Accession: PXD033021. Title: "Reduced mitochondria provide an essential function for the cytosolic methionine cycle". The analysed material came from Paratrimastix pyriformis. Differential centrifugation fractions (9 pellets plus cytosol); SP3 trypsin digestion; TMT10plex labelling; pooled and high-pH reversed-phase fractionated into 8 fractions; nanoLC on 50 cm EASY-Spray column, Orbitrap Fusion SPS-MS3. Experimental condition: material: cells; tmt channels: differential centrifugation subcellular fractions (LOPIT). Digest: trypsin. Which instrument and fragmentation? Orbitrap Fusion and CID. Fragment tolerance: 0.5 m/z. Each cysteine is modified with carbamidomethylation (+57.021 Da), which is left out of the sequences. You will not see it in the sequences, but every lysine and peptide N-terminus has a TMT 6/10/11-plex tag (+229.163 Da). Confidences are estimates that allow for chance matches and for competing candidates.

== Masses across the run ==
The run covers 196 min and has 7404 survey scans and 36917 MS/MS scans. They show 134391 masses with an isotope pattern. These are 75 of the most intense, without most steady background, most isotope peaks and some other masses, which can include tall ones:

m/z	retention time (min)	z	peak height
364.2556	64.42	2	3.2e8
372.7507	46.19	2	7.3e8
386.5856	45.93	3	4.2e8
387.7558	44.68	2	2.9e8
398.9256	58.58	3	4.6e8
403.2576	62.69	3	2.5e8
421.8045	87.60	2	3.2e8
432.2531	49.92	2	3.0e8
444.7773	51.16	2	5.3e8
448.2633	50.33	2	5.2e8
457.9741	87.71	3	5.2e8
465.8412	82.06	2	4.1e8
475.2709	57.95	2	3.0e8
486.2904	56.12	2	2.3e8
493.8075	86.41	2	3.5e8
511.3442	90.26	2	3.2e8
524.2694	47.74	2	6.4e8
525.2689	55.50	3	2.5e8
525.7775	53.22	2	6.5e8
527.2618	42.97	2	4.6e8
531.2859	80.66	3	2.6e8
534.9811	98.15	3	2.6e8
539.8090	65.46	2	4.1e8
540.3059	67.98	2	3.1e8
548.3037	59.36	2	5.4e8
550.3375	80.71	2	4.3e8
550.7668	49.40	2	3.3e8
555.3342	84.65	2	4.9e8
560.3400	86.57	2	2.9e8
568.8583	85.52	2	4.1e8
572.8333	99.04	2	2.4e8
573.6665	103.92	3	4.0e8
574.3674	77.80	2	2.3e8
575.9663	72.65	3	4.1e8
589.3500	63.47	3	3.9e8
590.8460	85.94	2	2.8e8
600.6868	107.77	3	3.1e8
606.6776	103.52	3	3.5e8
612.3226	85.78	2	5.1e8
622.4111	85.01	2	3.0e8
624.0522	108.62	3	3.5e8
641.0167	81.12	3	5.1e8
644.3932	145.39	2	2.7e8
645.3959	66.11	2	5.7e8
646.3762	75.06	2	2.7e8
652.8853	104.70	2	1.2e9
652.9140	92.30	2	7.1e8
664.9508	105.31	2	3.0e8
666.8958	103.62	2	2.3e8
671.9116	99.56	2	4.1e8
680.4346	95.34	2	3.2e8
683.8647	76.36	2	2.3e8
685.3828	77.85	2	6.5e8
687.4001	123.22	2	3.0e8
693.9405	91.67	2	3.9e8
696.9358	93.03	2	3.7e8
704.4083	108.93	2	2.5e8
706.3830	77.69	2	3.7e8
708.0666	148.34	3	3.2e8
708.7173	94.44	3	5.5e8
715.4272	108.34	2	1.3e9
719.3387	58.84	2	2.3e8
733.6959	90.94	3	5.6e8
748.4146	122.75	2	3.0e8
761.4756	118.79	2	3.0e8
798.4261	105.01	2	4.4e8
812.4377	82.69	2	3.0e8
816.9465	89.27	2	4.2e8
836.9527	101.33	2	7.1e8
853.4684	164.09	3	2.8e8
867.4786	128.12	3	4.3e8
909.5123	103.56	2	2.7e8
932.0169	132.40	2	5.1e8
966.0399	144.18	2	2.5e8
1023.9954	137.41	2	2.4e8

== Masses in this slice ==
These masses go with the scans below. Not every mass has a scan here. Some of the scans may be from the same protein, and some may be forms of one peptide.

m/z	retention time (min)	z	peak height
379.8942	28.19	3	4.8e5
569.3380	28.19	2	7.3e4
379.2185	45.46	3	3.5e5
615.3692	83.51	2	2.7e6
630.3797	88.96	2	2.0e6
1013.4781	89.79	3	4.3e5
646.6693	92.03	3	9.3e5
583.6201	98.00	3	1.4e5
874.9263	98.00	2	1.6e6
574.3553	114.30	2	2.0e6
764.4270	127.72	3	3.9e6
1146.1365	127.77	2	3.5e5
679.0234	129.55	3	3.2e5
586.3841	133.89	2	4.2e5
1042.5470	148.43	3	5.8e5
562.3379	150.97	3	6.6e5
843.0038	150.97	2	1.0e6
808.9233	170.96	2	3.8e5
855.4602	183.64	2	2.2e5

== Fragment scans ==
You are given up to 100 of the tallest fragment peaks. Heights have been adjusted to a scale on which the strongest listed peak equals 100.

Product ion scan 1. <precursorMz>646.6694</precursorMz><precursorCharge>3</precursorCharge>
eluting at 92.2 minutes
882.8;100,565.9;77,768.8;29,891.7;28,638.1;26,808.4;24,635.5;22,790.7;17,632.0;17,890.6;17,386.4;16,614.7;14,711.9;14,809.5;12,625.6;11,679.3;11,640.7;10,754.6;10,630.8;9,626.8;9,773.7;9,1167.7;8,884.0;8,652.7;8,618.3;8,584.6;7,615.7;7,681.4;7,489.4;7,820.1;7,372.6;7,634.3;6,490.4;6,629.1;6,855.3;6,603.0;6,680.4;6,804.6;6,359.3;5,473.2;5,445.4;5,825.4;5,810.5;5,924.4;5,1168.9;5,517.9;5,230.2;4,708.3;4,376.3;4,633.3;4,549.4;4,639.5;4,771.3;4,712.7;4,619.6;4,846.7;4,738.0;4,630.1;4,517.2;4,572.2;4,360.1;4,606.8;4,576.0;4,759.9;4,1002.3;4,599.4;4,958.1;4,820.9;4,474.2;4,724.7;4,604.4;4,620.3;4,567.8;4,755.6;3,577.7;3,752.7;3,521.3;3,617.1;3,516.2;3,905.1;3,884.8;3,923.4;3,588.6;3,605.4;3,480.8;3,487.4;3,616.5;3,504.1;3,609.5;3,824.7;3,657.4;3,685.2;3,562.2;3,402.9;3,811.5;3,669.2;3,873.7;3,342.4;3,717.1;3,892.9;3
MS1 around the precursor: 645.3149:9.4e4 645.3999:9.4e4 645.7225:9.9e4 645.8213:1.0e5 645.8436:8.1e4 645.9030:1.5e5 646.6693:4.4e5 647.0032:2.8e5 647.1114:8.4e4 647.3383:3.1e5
Hits:
* EAGQRPFDEYLLDR	almost certain
Protein: PIK helical domain-containing protein (PAPYR_5085, A0ABQ8UNY0)
Peaks accounted for: 359.3: b1, 386.4: b5^2+, 565.9: b8^2+, 640.7: precursor-18^3+, 679.3: y5, 680.4: y5 isotope, 711.9: b10^2+, 768.8: b11^2+, 790.7: y13^2+, 808.4: y6, 809.5: y6 isotope, 882.8: b13^2+, 923.4: y7, 1167.7: y9, 1168.9: y9 isotope

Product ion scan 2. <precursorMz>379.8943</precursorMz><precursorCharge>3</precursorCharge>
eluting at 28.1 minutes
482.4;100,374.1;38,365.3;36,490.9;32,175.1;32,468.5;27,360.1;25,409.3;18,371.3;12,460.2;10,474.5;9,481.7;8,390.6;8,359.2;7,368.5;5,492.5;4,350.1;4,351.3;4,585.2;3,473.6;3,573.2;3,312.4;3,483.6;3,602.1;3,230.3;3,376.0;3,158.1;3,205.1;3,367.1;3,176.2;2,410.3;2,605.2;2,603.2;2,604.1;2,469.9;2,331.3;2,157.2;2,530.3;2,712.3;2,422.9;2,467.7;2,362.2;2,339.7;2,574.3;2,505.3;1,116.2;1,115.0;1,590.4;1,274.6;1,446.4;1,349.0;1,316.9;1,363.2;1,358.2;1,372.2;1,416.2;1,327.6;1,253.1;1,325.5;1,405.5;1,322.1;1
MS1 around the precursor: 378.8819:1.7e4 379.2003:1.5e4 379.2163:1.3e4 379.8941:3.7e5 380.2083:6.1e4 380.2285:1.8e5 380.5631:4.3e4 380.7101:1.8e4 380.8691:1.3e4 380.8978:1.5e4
Hits:
* ETLRPHR	almost certain
Protein: ATP-binding cassette sub-family A member 1 (PAPYR_655, A0ABQ8UU58)
Peaks accounted for: 158.1: y1-17, 175.1: y1, 205.1: y3^2+, 359.2: b1, 365.3: b4^2+, 374.1: precursor-18^3+, 409.3: y3, 410.3: y3 isotope, 460.2: b2, 482.4: b6^2+, 573.2: b3, 574.3: b3 isotope

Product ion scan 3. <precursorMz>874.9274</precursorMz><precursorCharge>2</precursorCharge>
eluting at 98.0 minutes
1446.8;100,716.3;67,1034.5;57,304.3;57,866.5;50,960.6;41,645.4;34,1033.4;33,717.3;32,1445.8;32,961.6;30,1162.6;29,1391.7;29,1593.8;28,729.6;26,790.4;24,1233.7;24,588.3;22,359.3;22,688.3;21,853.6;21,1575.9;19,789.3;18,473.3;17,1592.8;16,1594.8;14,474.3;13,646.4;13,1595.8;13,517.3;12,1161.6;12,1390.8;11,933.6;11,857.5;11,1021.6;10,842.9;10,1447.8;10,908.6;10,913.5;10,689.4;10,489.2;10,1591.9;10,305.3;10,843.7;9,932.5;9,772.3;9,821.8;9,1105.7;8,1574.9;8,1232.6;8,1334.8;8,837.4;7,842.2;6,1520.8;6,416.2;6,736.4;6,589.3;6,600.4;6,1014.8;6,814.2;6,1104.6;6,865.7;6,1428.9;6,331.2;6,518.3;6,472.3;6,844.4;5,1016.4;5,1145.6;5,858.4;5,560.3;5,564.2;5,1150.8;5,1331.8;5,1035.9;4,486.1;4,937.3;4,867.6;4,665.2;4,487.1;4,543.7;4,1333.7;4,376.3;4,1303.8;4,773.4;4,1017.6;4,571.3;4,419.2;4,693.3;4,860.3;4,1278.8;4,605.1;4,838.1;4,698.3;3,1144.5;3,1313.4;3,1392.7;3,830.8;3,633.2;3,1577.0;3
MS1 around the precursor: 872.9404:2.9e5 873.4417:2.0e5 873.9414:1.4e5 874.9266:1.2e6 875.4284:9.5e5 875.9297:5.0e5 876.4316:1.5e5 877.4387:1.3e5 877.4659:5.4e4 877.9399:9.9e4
Hits:
* EGTAGAPFPSWDER	almost certain
Protein: Tetratricopeptide repeat domain 4 (PAPYR_5568, A0ABQ8UM97)
Peaks accounted for: 304.3: y2, 331.2: a1, 359.3: b1, 416.2: b2, 419.2: y3, 489.2: a3, 517.3: b3, 518.3: b3 isotope, 560.3: a4, 588.3: b4, 589.3: b4 isotope, 605.1: y4, 645.4: b5, 646.4: b5 isotope, 688.3: a6, 698.3: b6-18, 716.3: b6, 717.3: b6 isotope, 772.3: y6-17, 773.4: y6-17 isotope, 789.3: y6, 932.5: a8, 960.6: b8, 961.6: b8 isotope, 1016.4: y8-17, 1033.4: y8, 1104.6: y9, 1161.6: y10, 1232.6: y11, 1333.7: y12, 1390.8: y13, 1445.8: b12, 1574.9: b13

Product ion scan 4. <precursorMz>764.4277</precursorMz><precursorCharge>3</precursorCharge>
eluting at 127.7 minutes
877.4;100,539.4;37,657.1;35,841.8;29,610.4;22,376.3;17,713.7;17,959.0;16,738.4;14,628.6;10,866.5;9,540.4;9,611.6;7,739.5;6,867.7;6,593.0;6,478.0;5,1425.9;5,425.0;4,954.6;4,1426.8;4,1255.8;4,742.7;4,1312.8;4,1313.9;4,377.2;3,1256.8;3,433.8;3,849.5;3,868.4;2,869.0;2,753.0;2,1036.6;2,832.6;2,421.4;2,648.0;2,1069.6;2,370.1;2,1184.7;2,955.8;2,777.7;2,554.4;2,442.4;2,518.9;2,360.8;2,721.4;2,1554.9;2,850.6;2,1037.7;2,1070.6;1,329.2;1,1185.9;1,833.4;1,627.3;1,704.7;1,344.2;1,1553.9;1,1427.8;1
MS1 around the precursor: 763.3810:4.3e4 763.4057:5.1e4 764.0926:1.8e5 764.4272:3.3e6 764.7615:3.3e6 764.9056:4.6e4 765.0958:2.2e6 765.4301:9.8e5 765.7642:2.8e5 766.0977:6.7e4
Hits:
* VIGQDVLDDAGLQQAYK	almost certain
Protein: ATP-binding cassette sub-family A member 1 (PAPYR_655, A0ABQ8UU58)
Peaks accounted for: 376.3: y1, 377.2: y1 isotope, 421.4: b6^2+, 433.8: y5^2+, 539.4: y2, 540.4: y2 isotope, 593.0: b9^2+, 610.4: y3, 628.6: b10^2+, 657.1: b11^2+, 713.7: b12^2+, 738.4: y4, 739.5: y4 isotope, 832.6: b14-18^2+, 841.8: b14^2+, 849.5: y5-17, 850.6: y5-17 isotope, 866.5: y5, 867.7: y5 isotope, 877.4: b15^2+, 954.6: b7, 955.8: b7 isotope, 959.0: b16^2+, 1036.6: y7, 1037.7: y7 isotope, 1069.6: b8, 1070.6: b8 isotope, 1184.7: b9, 1185.9: b9 isotope, 1255.8: b10, 1256.8: b10 isotope, 1312.8: b11, 1313.9: b11 isotope, 1425.9: b12, 1426.8: b12 isotope, 1553.9: b13

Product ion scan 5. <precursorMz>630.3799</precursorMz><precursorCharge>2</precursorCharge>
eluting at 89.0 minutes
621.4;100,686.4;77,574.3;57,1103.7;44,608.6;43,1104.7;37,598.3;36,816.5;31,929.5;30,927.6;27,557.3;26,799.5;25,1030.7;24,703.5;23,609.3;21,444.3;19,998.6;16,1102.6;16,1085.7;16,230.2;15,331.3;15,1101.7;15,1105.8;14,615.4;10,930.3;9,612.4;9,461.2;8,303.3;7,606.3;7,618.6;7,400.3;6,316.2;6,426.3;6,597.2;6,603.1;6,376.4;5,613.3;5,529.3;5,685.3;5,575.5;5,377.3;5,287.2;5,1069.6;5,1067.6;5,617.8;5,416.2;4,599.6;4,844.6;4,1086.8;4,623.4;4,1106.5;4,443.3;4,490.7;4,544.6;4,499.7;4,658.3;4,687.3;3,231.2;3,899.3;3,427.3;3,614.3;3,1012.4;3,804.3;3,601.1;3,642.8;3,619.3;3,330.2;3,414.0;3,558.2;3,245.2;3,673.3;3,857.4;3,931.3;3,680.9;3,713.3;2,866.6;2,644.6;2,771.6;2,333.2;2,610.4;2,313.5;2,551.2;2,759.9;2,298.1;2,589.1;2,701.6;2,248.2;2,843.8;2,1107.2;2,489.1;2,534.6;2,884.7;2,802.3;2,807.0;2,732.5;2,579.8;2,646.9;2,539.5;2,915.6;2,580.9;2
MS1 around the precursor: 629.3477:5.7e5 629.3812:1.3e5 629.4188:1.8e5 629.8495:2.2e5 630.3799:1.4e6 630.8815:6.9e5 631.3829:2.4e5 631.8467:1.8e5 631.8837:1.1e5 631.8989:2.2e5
Hits:
* TLLEIQASR	almost certain
Protein: Tetratricopeptide repeat domain 4 (PAPYR_5568, A0ABQ8UM97)
Peaks accounted for: 245.2: y2-17, 303.3: a1, 316.2: y3-17, 331.3: b1, 333.2: y3, 416.2: a2, 426.3: b2-18, 443.3: y4-18, 444.3: b2, 461.2: y4, 557.3: b3 or y5-17, 574.3: y5, 575.5: y5 isotope, 621.4: precursor-18^2+, 686.4: b4, 687.3: b4 isotope, 703.5: y6, 771.6: a5, 799.5: b5, 816.5: y7, 927.6: b6, 929.5: y8, 998.6: b7, 1067.6: b8-18, 1085.7: b8, 1086.8: b8 isotope

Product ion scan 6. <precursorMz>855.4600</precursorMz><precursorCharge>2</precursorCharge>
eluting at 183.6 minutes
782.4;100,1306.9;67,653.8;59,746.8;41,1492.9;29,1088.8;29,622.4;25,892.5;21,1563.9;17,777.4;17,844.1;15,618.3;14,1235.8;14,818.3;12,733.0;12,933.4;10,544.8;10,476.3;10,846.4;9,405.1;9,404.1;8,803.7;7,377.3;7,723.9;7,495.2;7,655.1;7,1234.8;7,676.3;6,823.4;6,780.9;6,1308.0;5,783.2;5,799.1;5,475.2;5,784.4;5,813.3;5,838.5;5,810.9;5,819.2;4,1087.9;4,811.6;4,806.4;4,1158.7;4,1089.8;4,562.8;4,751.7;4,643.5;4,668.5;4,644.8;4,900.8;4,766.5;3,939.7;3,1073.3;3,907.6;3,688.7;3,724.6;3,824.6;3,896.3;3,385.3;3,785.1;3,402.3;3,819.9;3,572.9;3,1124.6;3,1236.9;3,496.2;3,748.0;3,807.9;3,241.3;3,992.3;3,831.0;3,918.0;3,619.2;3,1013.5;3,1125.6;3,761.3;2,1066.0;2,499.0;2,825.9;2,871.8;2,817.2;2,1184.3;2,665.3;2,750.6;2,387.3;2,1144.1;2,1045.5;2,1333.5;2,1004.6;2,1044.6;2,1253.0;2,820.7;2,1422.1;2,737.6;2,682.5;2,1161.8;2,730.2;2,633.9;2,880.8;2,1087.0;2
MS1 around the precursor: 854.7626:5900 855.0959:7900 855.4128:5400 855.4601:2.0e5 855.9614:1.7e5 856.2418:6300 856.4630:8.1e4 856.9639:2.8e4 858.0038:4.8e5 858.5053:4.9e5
Hits:
* FVSLTDPVFAWAQ	almost certain
Protein: Uncharacterized protein (PAPYR_289, A0ABQ8UVY1)
Peaks accounted for: 377.3: b1, 404.1: y3, 475.2: y4, 476.3: b2, 622.4: y5, 777.4: b5, 818.3: y7, 819.2: y7 isotope, 846.4: precursor-18^2+, 892.5: b6, 933.4: y8, 1088.8: b8, 1089.8: b8 isotope, 1234.8: y11, 1235.8: b9, 1236.9: b9 isotope, 1306.9: b10, 1308.0: b10 isotope, 1492.9: b11, 1563.9: b12

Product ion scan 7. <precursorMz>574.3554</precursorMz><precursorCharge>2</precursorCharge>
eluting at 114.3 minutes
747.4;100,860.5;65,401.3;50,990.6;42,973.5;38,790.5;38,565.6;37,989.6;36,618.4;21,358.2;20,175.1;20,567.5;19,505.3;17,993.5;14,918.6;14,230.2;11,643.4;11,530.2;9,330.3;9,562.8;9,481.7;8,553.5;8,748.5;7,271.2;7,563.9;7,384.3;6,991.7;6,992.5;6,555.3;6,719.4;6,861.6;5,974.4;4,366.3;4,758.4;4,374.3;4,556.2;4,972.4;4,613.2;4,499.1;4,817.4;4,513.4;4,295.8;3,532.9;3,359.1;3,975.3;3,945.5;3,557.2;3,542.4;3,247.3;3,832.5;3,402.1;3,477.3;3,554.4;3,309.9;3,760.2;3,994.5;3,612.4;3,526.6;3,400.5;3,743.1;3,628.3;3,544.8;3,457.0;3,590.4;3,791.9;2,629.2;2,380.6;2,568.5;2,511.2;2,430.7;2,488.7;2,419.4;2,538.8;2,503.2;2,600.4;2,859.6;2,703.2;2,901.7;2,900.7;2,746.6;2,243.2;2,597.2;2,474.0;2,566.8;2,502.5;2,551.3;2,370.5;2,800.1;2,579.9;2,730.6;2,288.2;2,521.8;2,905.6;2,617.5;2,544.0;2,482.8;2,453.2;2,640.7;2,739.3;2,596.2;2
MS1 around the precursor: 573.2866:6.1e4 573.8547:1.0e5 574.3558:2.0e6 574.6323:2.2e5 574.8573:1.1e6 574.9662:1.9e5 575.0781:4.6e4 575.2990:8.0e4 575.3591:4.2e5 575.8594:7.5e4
Hits:
* QFIELLR	almost certain
Protein: ATP-binding cassette sub-family A member 1 (PAPYR_655, A0ABQ8UU58)
Peaks accounted for: 175.1: y1, 271.2: y2-17, 288.2: y2, 330.3: a1, 358.2: b1, 359.1: b1 isotope, 401.3: y3, 477.3: a2, 505.3: b2, 530.2: y4, 565.6: precursor-18^2+, 590.4: a3, 600.4: b3-18, 618.4: b3, 643.4: y5, 747.4: b4, 748.5: b4 isotope, 790.5: y6, 860.5: b5, 861.6: b5 isotope, 973.5: b6, 974.4: b6 isotope

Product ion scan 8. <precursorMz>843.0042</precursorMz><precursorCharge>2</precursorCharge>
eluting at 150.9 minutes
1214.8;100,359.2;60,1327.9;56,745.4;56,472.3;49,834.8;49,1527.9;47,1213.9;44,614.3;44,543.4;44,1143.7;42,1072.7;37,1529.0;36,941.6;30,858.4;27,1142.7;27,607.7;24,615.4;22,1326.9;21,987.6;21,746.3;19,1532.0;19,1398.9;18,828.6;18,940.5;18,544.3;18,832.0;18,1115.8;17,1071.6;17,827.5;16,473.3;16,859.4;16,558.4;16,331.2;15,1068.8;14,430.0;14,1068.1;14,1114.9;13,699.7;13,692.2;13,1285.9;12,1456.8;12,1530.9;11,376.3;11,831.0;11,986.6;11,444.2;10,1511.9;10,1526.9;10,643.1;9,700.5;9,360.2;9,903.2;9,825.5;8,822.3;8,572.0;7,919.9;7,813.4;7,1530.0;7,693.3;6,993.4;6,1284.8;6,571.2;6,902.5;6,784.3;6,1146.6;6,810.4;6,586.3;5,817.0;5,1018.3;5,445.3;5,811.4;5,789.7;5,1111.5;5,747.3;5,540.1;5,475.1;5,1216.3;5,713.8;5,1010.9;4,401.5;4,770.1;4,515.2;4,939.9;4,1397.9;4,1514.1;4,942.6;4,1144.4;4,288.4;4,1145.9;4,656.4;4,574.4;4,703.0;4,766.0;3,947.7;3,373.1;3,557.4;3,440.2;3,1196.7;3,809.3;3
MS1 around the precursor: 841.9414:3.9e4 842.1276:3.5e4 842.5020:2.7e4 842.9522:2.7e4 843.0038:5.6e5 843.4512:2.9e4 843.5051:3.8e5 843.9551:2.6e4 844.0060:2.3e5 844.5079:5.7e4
Hits:
* EIAAMLQQVAILR	almost certain
Protein: Uncharacterized protein (PAPYR_289, A0ABQ8UVY1)
Peaks accounted for: 288.4: y2, 331.2: a1, 359.2: b1, 360.2: b1 isotope, 401.5: y3, 444.2: a2, 472.3: y4 or b2, 515.2: a3, 543.4: b3, 544.3: b3 isotope, 571.2: y5, 572.0: y10^2+, 586.3: a4, 607.7: y11^2+, 614.3: b4, 615.4: b4 isotope, 699.7: y6, 745.4: b5, 746.3: b5 isotope, 810.4: y7-17, 827.5: y7, 858.4: b6, 859.4: b6 isotope, 940.5: y8, 986.6: b7, 1071.6: y9, 1142.7: y10, 1213.9: y11, 1284.8: b10, 1326.9: y12, 1397.9: b11

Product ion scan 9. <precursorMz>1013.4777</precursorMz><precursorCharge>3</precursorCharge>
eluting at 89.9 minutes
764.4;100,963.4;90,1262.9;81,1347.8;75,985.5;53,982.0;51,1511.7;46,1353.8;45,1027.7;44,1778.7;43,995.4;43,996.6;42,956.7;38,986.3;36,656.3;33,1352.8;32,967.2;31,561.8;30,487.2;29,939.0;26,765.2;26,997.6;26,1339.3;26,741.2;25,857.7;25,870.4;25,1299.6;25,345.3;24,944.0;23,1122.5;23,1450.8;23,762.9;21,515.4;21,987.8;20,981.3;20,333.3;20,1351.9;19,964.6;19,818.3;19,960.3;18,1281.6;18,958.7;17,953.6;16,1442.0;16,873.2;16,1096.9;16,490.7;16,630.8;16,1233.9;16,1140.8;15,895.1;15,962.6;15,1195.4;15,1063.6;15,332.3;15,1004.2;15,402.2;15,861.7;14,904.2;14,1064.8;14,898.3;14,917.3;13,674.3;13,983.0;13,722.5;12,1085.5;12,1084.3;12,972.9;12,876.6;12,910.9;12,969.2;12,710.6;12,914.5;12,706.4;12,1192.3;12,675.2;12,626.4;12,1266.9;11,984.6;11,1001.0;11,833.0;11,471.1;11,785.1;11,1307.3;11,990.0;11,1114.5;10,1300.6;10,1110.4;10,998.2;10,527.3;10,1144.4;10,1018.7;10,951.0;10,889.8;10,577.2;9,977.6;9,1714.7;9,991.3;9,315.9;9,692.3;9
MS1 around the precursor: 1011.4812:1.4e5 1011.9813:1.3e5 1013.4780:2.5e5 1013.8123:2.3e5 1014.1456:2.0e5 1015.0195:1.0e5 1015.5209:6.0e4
Hits:
* DGLPEEDEGQPDFEEAAPARPPESAR	almost certain
Protein: PIK helical domain-containing protein (PAPYR_5085, A0ABQ8UNY0)
Peaks accounted for: 333.3: y3, 345.3: b1, 402.2: b2, 487.2: a3, 515.4: b3, 626.4: y12^2+, 656.3: y6, 764.4: y14^2+, 870.4: b6 or y16^2+, 963.4: y18^2+, 985.5: b7, 986.3: b7 isotope, 1027.7: y19^2+, 1085.5: y20^2+, 1114.5: b8, 1122.5: y11, 1192.3: b20^2+, 1262.9: y23^2+, 1281.6: b10-18, 1299.6: b10, 1300.6: b10 isotope, 1347.8: y25^2+, 1353.8: b23^2+, 1511.7: b12

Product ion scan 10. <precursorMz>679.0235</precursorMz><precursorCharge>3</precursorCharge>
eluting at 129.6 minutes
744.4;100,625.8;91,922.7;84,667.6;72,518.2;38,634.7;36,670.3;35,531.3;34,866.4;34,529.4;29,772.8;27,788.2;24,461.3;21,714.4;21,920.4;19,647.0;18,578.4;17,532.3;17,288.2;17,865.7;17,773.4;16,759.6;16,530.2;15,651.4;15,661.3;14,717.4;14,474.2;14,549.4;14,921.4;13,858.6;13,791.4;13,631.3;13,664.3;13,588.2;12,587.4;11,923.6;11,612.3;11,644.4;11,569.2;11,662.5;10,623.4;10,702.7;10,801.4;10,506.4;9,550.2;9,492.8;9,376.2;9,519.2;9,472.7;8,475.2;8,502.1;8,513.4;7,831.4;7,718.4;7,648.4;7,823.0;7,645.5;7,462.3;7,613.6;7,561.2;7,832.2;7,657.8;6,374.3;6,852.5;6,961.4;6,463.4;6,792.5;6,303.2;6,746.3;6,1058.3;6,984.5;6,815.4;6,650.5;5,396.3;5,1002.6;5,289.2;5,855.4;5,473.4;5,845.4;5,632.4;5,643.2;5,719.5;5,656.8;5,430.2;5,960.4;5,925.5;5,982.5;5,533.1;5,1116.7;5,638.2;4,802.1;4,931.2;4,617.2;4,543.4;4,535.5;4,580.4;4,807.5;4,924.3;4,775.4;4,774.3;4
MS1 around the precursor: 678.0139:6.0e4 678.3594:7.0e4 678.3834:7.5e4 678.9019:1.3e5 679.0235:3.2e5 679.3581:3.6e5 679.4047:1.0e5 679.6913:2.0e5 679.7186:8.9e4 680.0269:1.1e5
Hits:
* IGIMVN[Deamidated]GSLECLGSAQR	more likely than not
Protein: ATP-binding cassette sub-family A member 1 (PAPYR_655, A0ABQ8UU58), if the peptide is right
Peaks accounted for: 303.2: y2, 374.3: y3, 461.3: y4, 462.3: y4 isotope, 492.8: b8-18^2+, 513.4: b3, 518.2: y5, 519.2: y5 isotope, 549.4: b9-18^2+, 631.3: y6, 632.4: y6 isotope, 644.4: b4, 647.0: y12^2+, 702.7: b11^2+, 759.6: b12^2+, 773.4: y7-18, 774.3: y7-18 isotope, 788.2: b13^2+, 791.4: y7, 792.5: y7 isotope, 858.6: b6, 920.4: y8, 921.4: y8 isotope, 1002.6: b8

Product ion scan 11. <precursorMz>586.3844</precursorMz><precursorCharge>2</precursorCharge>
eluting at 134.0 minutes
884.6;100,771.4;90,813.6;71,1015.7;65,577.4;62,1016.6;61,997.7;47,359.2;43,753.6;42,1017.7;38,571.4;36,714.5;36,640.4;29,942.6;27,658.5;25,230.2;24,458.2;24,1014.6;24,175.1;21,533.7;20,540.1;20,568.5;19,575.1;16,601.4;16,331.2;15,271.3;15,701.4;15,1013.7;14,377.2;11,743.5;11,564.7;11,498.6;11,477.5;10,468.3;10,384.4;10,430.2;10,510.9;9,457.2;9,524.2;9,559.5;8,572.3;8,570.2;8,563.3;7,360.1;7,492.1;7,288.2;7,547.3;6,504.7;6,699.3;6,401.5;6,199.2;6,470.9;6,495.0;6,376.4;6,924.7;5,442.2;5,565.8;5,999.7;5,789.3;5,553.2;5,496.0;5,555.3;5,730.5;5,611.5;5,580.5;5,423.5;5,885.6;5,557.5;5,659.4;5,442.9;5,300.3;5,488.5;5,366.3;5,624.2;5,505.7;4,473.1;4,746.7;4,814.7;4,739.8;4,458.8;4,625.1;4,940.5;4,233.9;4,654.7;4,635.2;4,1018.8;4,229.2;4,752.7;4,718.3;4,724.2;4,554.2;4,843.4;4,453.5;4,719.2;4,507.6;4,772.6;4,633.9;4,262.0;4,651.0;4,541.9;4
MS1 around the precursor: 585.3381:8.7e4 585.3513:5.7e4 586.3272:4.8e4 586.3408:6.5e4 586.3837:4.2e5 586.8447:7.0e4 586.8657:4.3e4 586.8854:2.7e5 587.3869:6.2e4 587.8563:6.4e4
Hits:
* EVLSLLLR	almost certain
Protein: Tetratricopeptide repeat domain 4 (PAPYR_5568, A0ABQ8UM97)
Peaks accounted for: 175.1: y1, 271.3: y2-17, 288.2: y2, 331.2: a1, 359.2: b1, 360.1: b1 isotope, 430.2: a2, 458.2: b2, 571.4: b3, 572.3: b3 isotope, 577.4: precursor-18^2+, 601.4: y5, 640.4: b4-18, 658.5: b4, 659.4: b4 isotope, 714.5: y6, 743.5: a5, 771.4: b5, 772.6: b5 isotope, 813.6: y7, 814.7: y7 isotope, 884.6: b6, 885.6: b6 isotope, 997.7: b7

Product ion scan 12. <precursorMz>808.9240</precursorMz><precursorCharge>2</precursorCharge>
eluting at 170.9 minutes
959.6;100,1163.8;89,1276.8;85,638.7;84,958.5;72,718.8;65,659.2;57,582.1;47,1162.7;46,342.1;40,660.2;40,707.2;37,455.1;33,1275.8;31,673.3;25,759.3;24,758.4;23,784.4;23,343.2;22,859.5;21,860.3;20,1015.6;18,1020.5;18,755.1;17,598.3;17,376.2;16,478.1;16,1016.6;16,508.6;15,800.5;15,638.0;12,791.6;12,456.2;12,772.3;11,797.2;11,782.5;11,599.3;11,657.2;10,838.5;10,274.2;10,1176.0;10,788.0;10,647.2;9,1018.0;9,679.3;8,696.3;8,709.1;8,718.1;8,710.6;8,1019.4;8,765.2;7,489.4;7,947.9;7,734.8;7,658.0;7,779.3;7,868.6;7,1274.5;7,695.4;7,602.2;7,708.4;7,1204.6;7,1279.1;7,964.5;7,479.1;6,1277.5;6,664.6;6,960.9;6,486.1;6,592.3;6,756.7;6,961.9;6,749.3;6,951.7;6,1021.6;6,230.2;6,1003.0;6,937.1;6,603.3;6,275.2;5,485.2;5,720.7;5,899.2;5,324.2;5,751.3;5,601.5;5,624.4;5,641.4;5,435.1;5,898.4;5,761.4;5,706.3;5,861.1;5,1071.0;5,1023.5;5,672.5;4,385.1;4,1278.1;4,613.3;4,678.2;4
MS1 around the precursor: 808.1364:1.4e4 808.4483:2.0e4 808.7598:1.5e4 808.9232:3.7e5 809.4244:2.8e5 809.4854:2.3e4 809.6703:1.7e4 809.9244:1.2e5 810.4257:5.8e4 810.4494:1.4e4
Hits:
* LAALCTVGFLCY	almost certain
Protein: Uncharacterized protein (PAPYR_289, A0ABQ8UVY1)
Peaks accounted for: 324.2: y2-18, 342.1: y2, 455.1: y3, 456.2: y3 isotope, 485.2: b3, 598.3: b4, 602.2: y4, 641.4: y5-18, 659.2: y5, 758.4: y6 or b5, 859.5: y7 or b6, 958.5: b7, 1015.6: b8, 1019.4: y8, 1162.7: b9, 1274.5: y11, 1275.8: b10

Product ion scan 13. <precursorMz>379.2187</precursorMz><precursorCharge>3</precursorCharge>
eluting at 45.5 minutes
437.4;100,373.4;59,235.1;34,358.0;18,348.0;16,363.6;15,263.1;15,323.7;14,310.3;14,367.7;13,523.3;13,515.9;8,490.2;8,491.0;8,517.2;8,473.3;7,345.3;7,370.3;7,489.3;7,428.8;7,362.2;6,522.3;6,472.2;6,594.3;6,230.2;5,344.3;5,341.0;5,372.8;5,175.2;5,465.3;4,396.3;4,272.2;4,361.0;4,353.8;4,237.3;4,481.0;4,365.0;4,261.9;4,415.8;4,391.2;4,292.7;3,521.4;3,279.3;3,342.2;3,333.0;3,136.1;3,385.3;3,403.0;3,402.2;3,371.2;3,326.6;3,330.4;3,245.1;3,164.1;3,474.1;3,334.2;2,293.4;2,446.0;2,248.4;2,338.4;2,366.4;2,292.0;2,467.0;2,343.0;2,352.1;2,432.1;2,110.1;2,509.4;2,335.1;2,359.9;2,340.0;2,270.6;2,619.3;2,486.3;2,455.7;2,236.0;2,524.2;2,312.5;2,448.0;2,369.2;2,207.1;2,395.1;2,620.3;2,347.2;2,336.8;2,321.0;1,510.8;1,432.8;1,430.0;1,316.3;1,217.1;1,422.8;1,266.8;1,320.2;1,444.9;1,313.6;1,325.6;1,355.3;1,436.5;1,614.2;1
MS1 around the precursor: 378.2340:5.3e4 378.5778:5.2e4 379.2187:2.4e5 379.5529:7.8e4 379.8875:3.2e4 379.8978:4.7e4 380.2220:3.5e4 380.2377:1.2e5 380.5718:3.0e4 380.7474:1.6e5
Hits: no reliable match

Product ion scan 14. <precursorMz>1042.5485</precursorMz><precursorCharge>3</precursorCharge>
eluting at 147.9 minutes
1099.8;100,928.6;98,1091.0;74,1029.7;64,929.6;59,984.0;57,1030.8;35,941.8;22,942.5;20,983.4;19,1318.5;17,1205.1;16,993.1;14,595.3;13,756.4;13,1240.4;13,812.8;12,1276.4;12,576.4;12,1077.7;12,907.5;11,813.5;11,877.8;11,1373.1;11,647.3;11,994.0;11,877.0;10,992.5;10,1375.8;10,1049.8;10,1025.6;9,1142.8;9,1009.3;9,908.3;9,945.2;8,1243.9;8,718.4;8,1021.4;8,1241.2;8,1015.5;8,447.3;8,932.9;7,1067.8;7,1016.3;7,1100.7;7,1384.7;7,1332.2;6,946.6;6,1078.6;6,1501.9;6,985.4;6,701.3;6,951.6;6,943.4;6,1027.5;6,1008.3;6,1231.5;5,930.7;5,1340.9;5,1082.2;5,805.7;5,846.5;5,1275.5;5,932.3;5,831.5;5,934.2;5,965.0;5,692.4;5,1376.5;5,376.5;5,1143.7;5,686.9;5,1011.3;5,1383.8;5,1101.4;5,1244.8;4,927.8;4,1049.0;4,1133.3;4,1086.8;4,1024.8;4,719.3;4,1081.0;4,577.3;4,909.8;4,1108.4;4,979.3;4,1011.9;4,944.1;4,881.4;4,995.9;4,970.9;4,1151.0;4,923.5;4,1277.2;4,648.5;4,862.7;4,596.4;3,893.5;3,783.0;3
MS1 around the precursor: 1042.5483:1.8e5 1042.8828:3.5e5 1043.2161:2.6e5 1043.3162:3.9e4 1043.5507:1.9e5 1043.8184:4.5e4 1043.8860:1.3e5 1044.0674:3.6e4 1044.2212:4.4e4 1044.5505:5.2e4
Hits:
* LHDPLGM[Oxidation]VCDQLEETLTPLAAEAK	almost certain
Protein: Uncharacterized protein (PAPYR_289, A0ABQ8UVY1)
Peaks accounted for: 447.3: y2, 576.4: y3, 595.3: b3, 596.4: b3 isotope, 647.3: y4, 648.5: y4 isotope, 718.4: y5, 719.3: y5 isotope, 756.4: b11^2+, 805.7: b5, 812.8: b12^2+, 831.5: y6, 862.7: b6, 877.8: b13^2+, 928.6: y7, 941.8: b14^2+, 992.5: b15^2+, 1009.3: b7 or y16^2+, 1029.7: y8, 1030.8: y8 isotope, 1099.8: b17^2+, 1142.8: y9, 1143.7: y9 isotope, 1205.1: b19^2+, 1240.4: b20^2+, 1243.9: y10, 1244.8: y10 isotope, 1375.8: b23^2+, 1383.8: b10, 1501.9: y12

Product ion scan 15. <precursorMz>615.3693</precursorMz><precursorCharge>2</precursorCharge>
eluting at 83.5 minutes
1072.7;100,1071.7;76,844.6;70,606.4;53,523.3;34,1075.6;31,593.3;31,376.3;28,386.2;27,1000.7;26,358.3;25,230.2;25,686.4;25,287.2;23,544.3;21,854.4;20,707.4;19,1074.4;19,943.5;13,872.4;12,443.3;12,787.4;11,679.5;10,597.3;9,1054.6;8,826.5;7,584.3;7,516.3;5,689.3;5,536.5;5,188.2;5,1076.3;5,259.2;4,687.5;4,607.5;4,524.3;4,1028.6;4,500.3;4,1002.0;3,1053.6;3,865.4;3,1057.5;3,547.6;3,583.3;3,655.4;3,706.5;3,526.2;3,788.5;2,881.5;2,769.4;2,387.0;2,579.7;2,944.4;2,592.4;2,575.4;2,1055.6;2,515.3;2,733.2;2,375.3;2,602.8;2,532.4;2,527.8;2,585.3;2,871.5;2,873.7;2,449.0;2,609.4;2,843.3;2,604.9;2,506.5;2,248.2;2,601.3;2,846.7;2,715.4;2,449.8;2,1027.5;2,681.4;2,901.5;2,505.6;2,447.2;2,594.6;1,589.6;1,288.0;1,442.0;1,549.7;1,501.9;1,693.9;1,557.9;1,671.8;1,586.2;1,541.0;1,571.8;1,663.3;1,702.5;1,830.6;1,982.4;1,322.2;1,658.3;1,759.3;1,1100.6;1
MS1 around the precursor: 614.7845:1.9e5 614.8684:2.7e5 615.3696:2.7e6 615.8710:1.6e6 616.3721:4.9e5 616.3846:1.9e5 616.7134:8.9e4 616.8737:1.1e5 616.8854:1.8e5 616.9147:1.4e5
Hits:
* GVGTYFK	almost certain
Protein: ATP-binding cassette sub-family A member 1 (PAPYR_655, A0ABQ8UU58)
Peaks accounted for: 259.2: a1, 287.2: b1, 358.3: a2 or y1-18, 376.3: y1, 386.2: b2, 443.3: b3, 516.3: a4, 523.3: y2, 524.3: y2 isotope, 526.2: b4-18, 544.3: b4, 606.4: precursor-18^2+, 686.4: y3, 687.5: y3 isotope, 689.3: b5-18, 707.4: b5, 769.4: y4-18, 787.4: y4, 788.5: y4 isotope, 844.6: y5, 854.4: b6, 943.5: y6, 944.4: y6 isotope

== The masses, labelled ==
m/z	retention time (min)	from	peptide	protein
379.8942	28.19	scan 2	ETLRPHR	ATP-binding cassette sub-family A member 1 (A0ABQ8UU58)
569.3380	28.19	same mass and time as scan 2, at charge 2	ETLRPHR	ATP-binding cassette sub-family A member 1 (A0ABQ8UU58)
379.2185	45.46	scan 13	unassigned	-
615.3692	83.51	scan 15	GVGTYFK	ATP-binding cassette sub-family A member 1 (A0ABQ8UU58)
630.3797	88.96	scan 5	TLLEIQASR	Tetratricopeptide repeat domain 4 (A0ABQ8UM97)
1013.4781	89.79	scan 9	DGLPEEDEGQPDFEEAAPARPPESAR	PIK helical domain-containing protein (A0ABQ8UNY0)
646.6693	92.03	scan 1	EAGQRPFDEYLLDR	PIK helical domain-containing protein (A0ABQ8UNY0)
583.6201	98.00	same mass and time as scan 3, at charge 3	EGTAGAPFPSWDER	Tetratricopeptide repeat domain 4 (A0ABQ8UM97)
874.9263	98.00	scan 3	EGTAGAPFPSWDER	Tetratricopeptide repeat domain 4 (A0ABQ8UM97)
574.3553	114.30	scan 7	QFIELLR	ATP-binding cassette sub-family A member 1 (A0ABQ8UU58)
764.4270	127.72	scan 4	VIGQDVLDDAGLQQAYK	ATP-binding cassette sub-family A member 1 (A0ABQ8UU58)
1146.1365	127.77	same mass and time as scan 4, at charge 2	VIGQDVLDDAGLQQAYK	ATP-binding cassette sub-family A member 1 (A0ABQ8UU58)
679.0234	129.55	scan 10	IGIMVN[Deamidated]GSLECLGSAQR (uncertain)	ATP-binding cassette sub-family A member 1 (A0ABQ8UU58), if the peptide is right
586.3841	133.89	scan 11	EVLSLLLR	Tetratricopeptide repeat domain 4 (A0ABQ8UM97)
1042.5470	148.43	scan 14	LHDPLGM[Oxidation]VCDQLEETLTPLAAEAK	Uncharacterized protein (A0ABQ8UVY1)
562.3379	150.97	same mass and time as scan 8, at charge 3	EIAAMLQQVAILR	Uncharacterized protein (A0ABQ8UVY1)
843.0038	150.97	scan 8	EIAAMLQQVAILR	Uncharacterized protein (A0ABQ8UVY1)
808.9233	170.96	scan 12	LAALCTVGFLCY	Uncharacterized protein (A0ABQ8UVY1)
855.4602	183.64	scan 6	FVSLTDPVFAWAQ	Uncharacterized protein (A0ABQ8UVY1)

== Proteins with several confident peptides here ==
- Scans 1 and 9: 2 peptides of PIK helical domain-containing protein (PAPYR_5085, A0ABQ8UNY0). These scans cover residues 499-512 and 1634-1659 of its 1788 residues.
- Scans 2, 4, 7 and 15: 4 peptides of ATP-binding cassette sub-family A member 1 (PAPYR_655, A0ABQ8UU58). These scans cover residues 12-18, 337-343, 901-907 and 1525-1541 of its 1825 residues. Scan 10 may belong here too.
- Scans 3, 5 and 11: 3 peptides of Tetratricopeptide repeat domain 4 (PAPYR_5568, A0ABQ8UM97). These scans cover residues 278-285, 377-390 and 435-443 of its 470 residues.
- Scans 6, 8, 12 and 14: 4 peptides of Uncharacterized protein (PAPYR_289, A0ABQ8UVY1). These scans cover residues 493-516, 522-534, 573-584 and 643-655 of its 796 residues.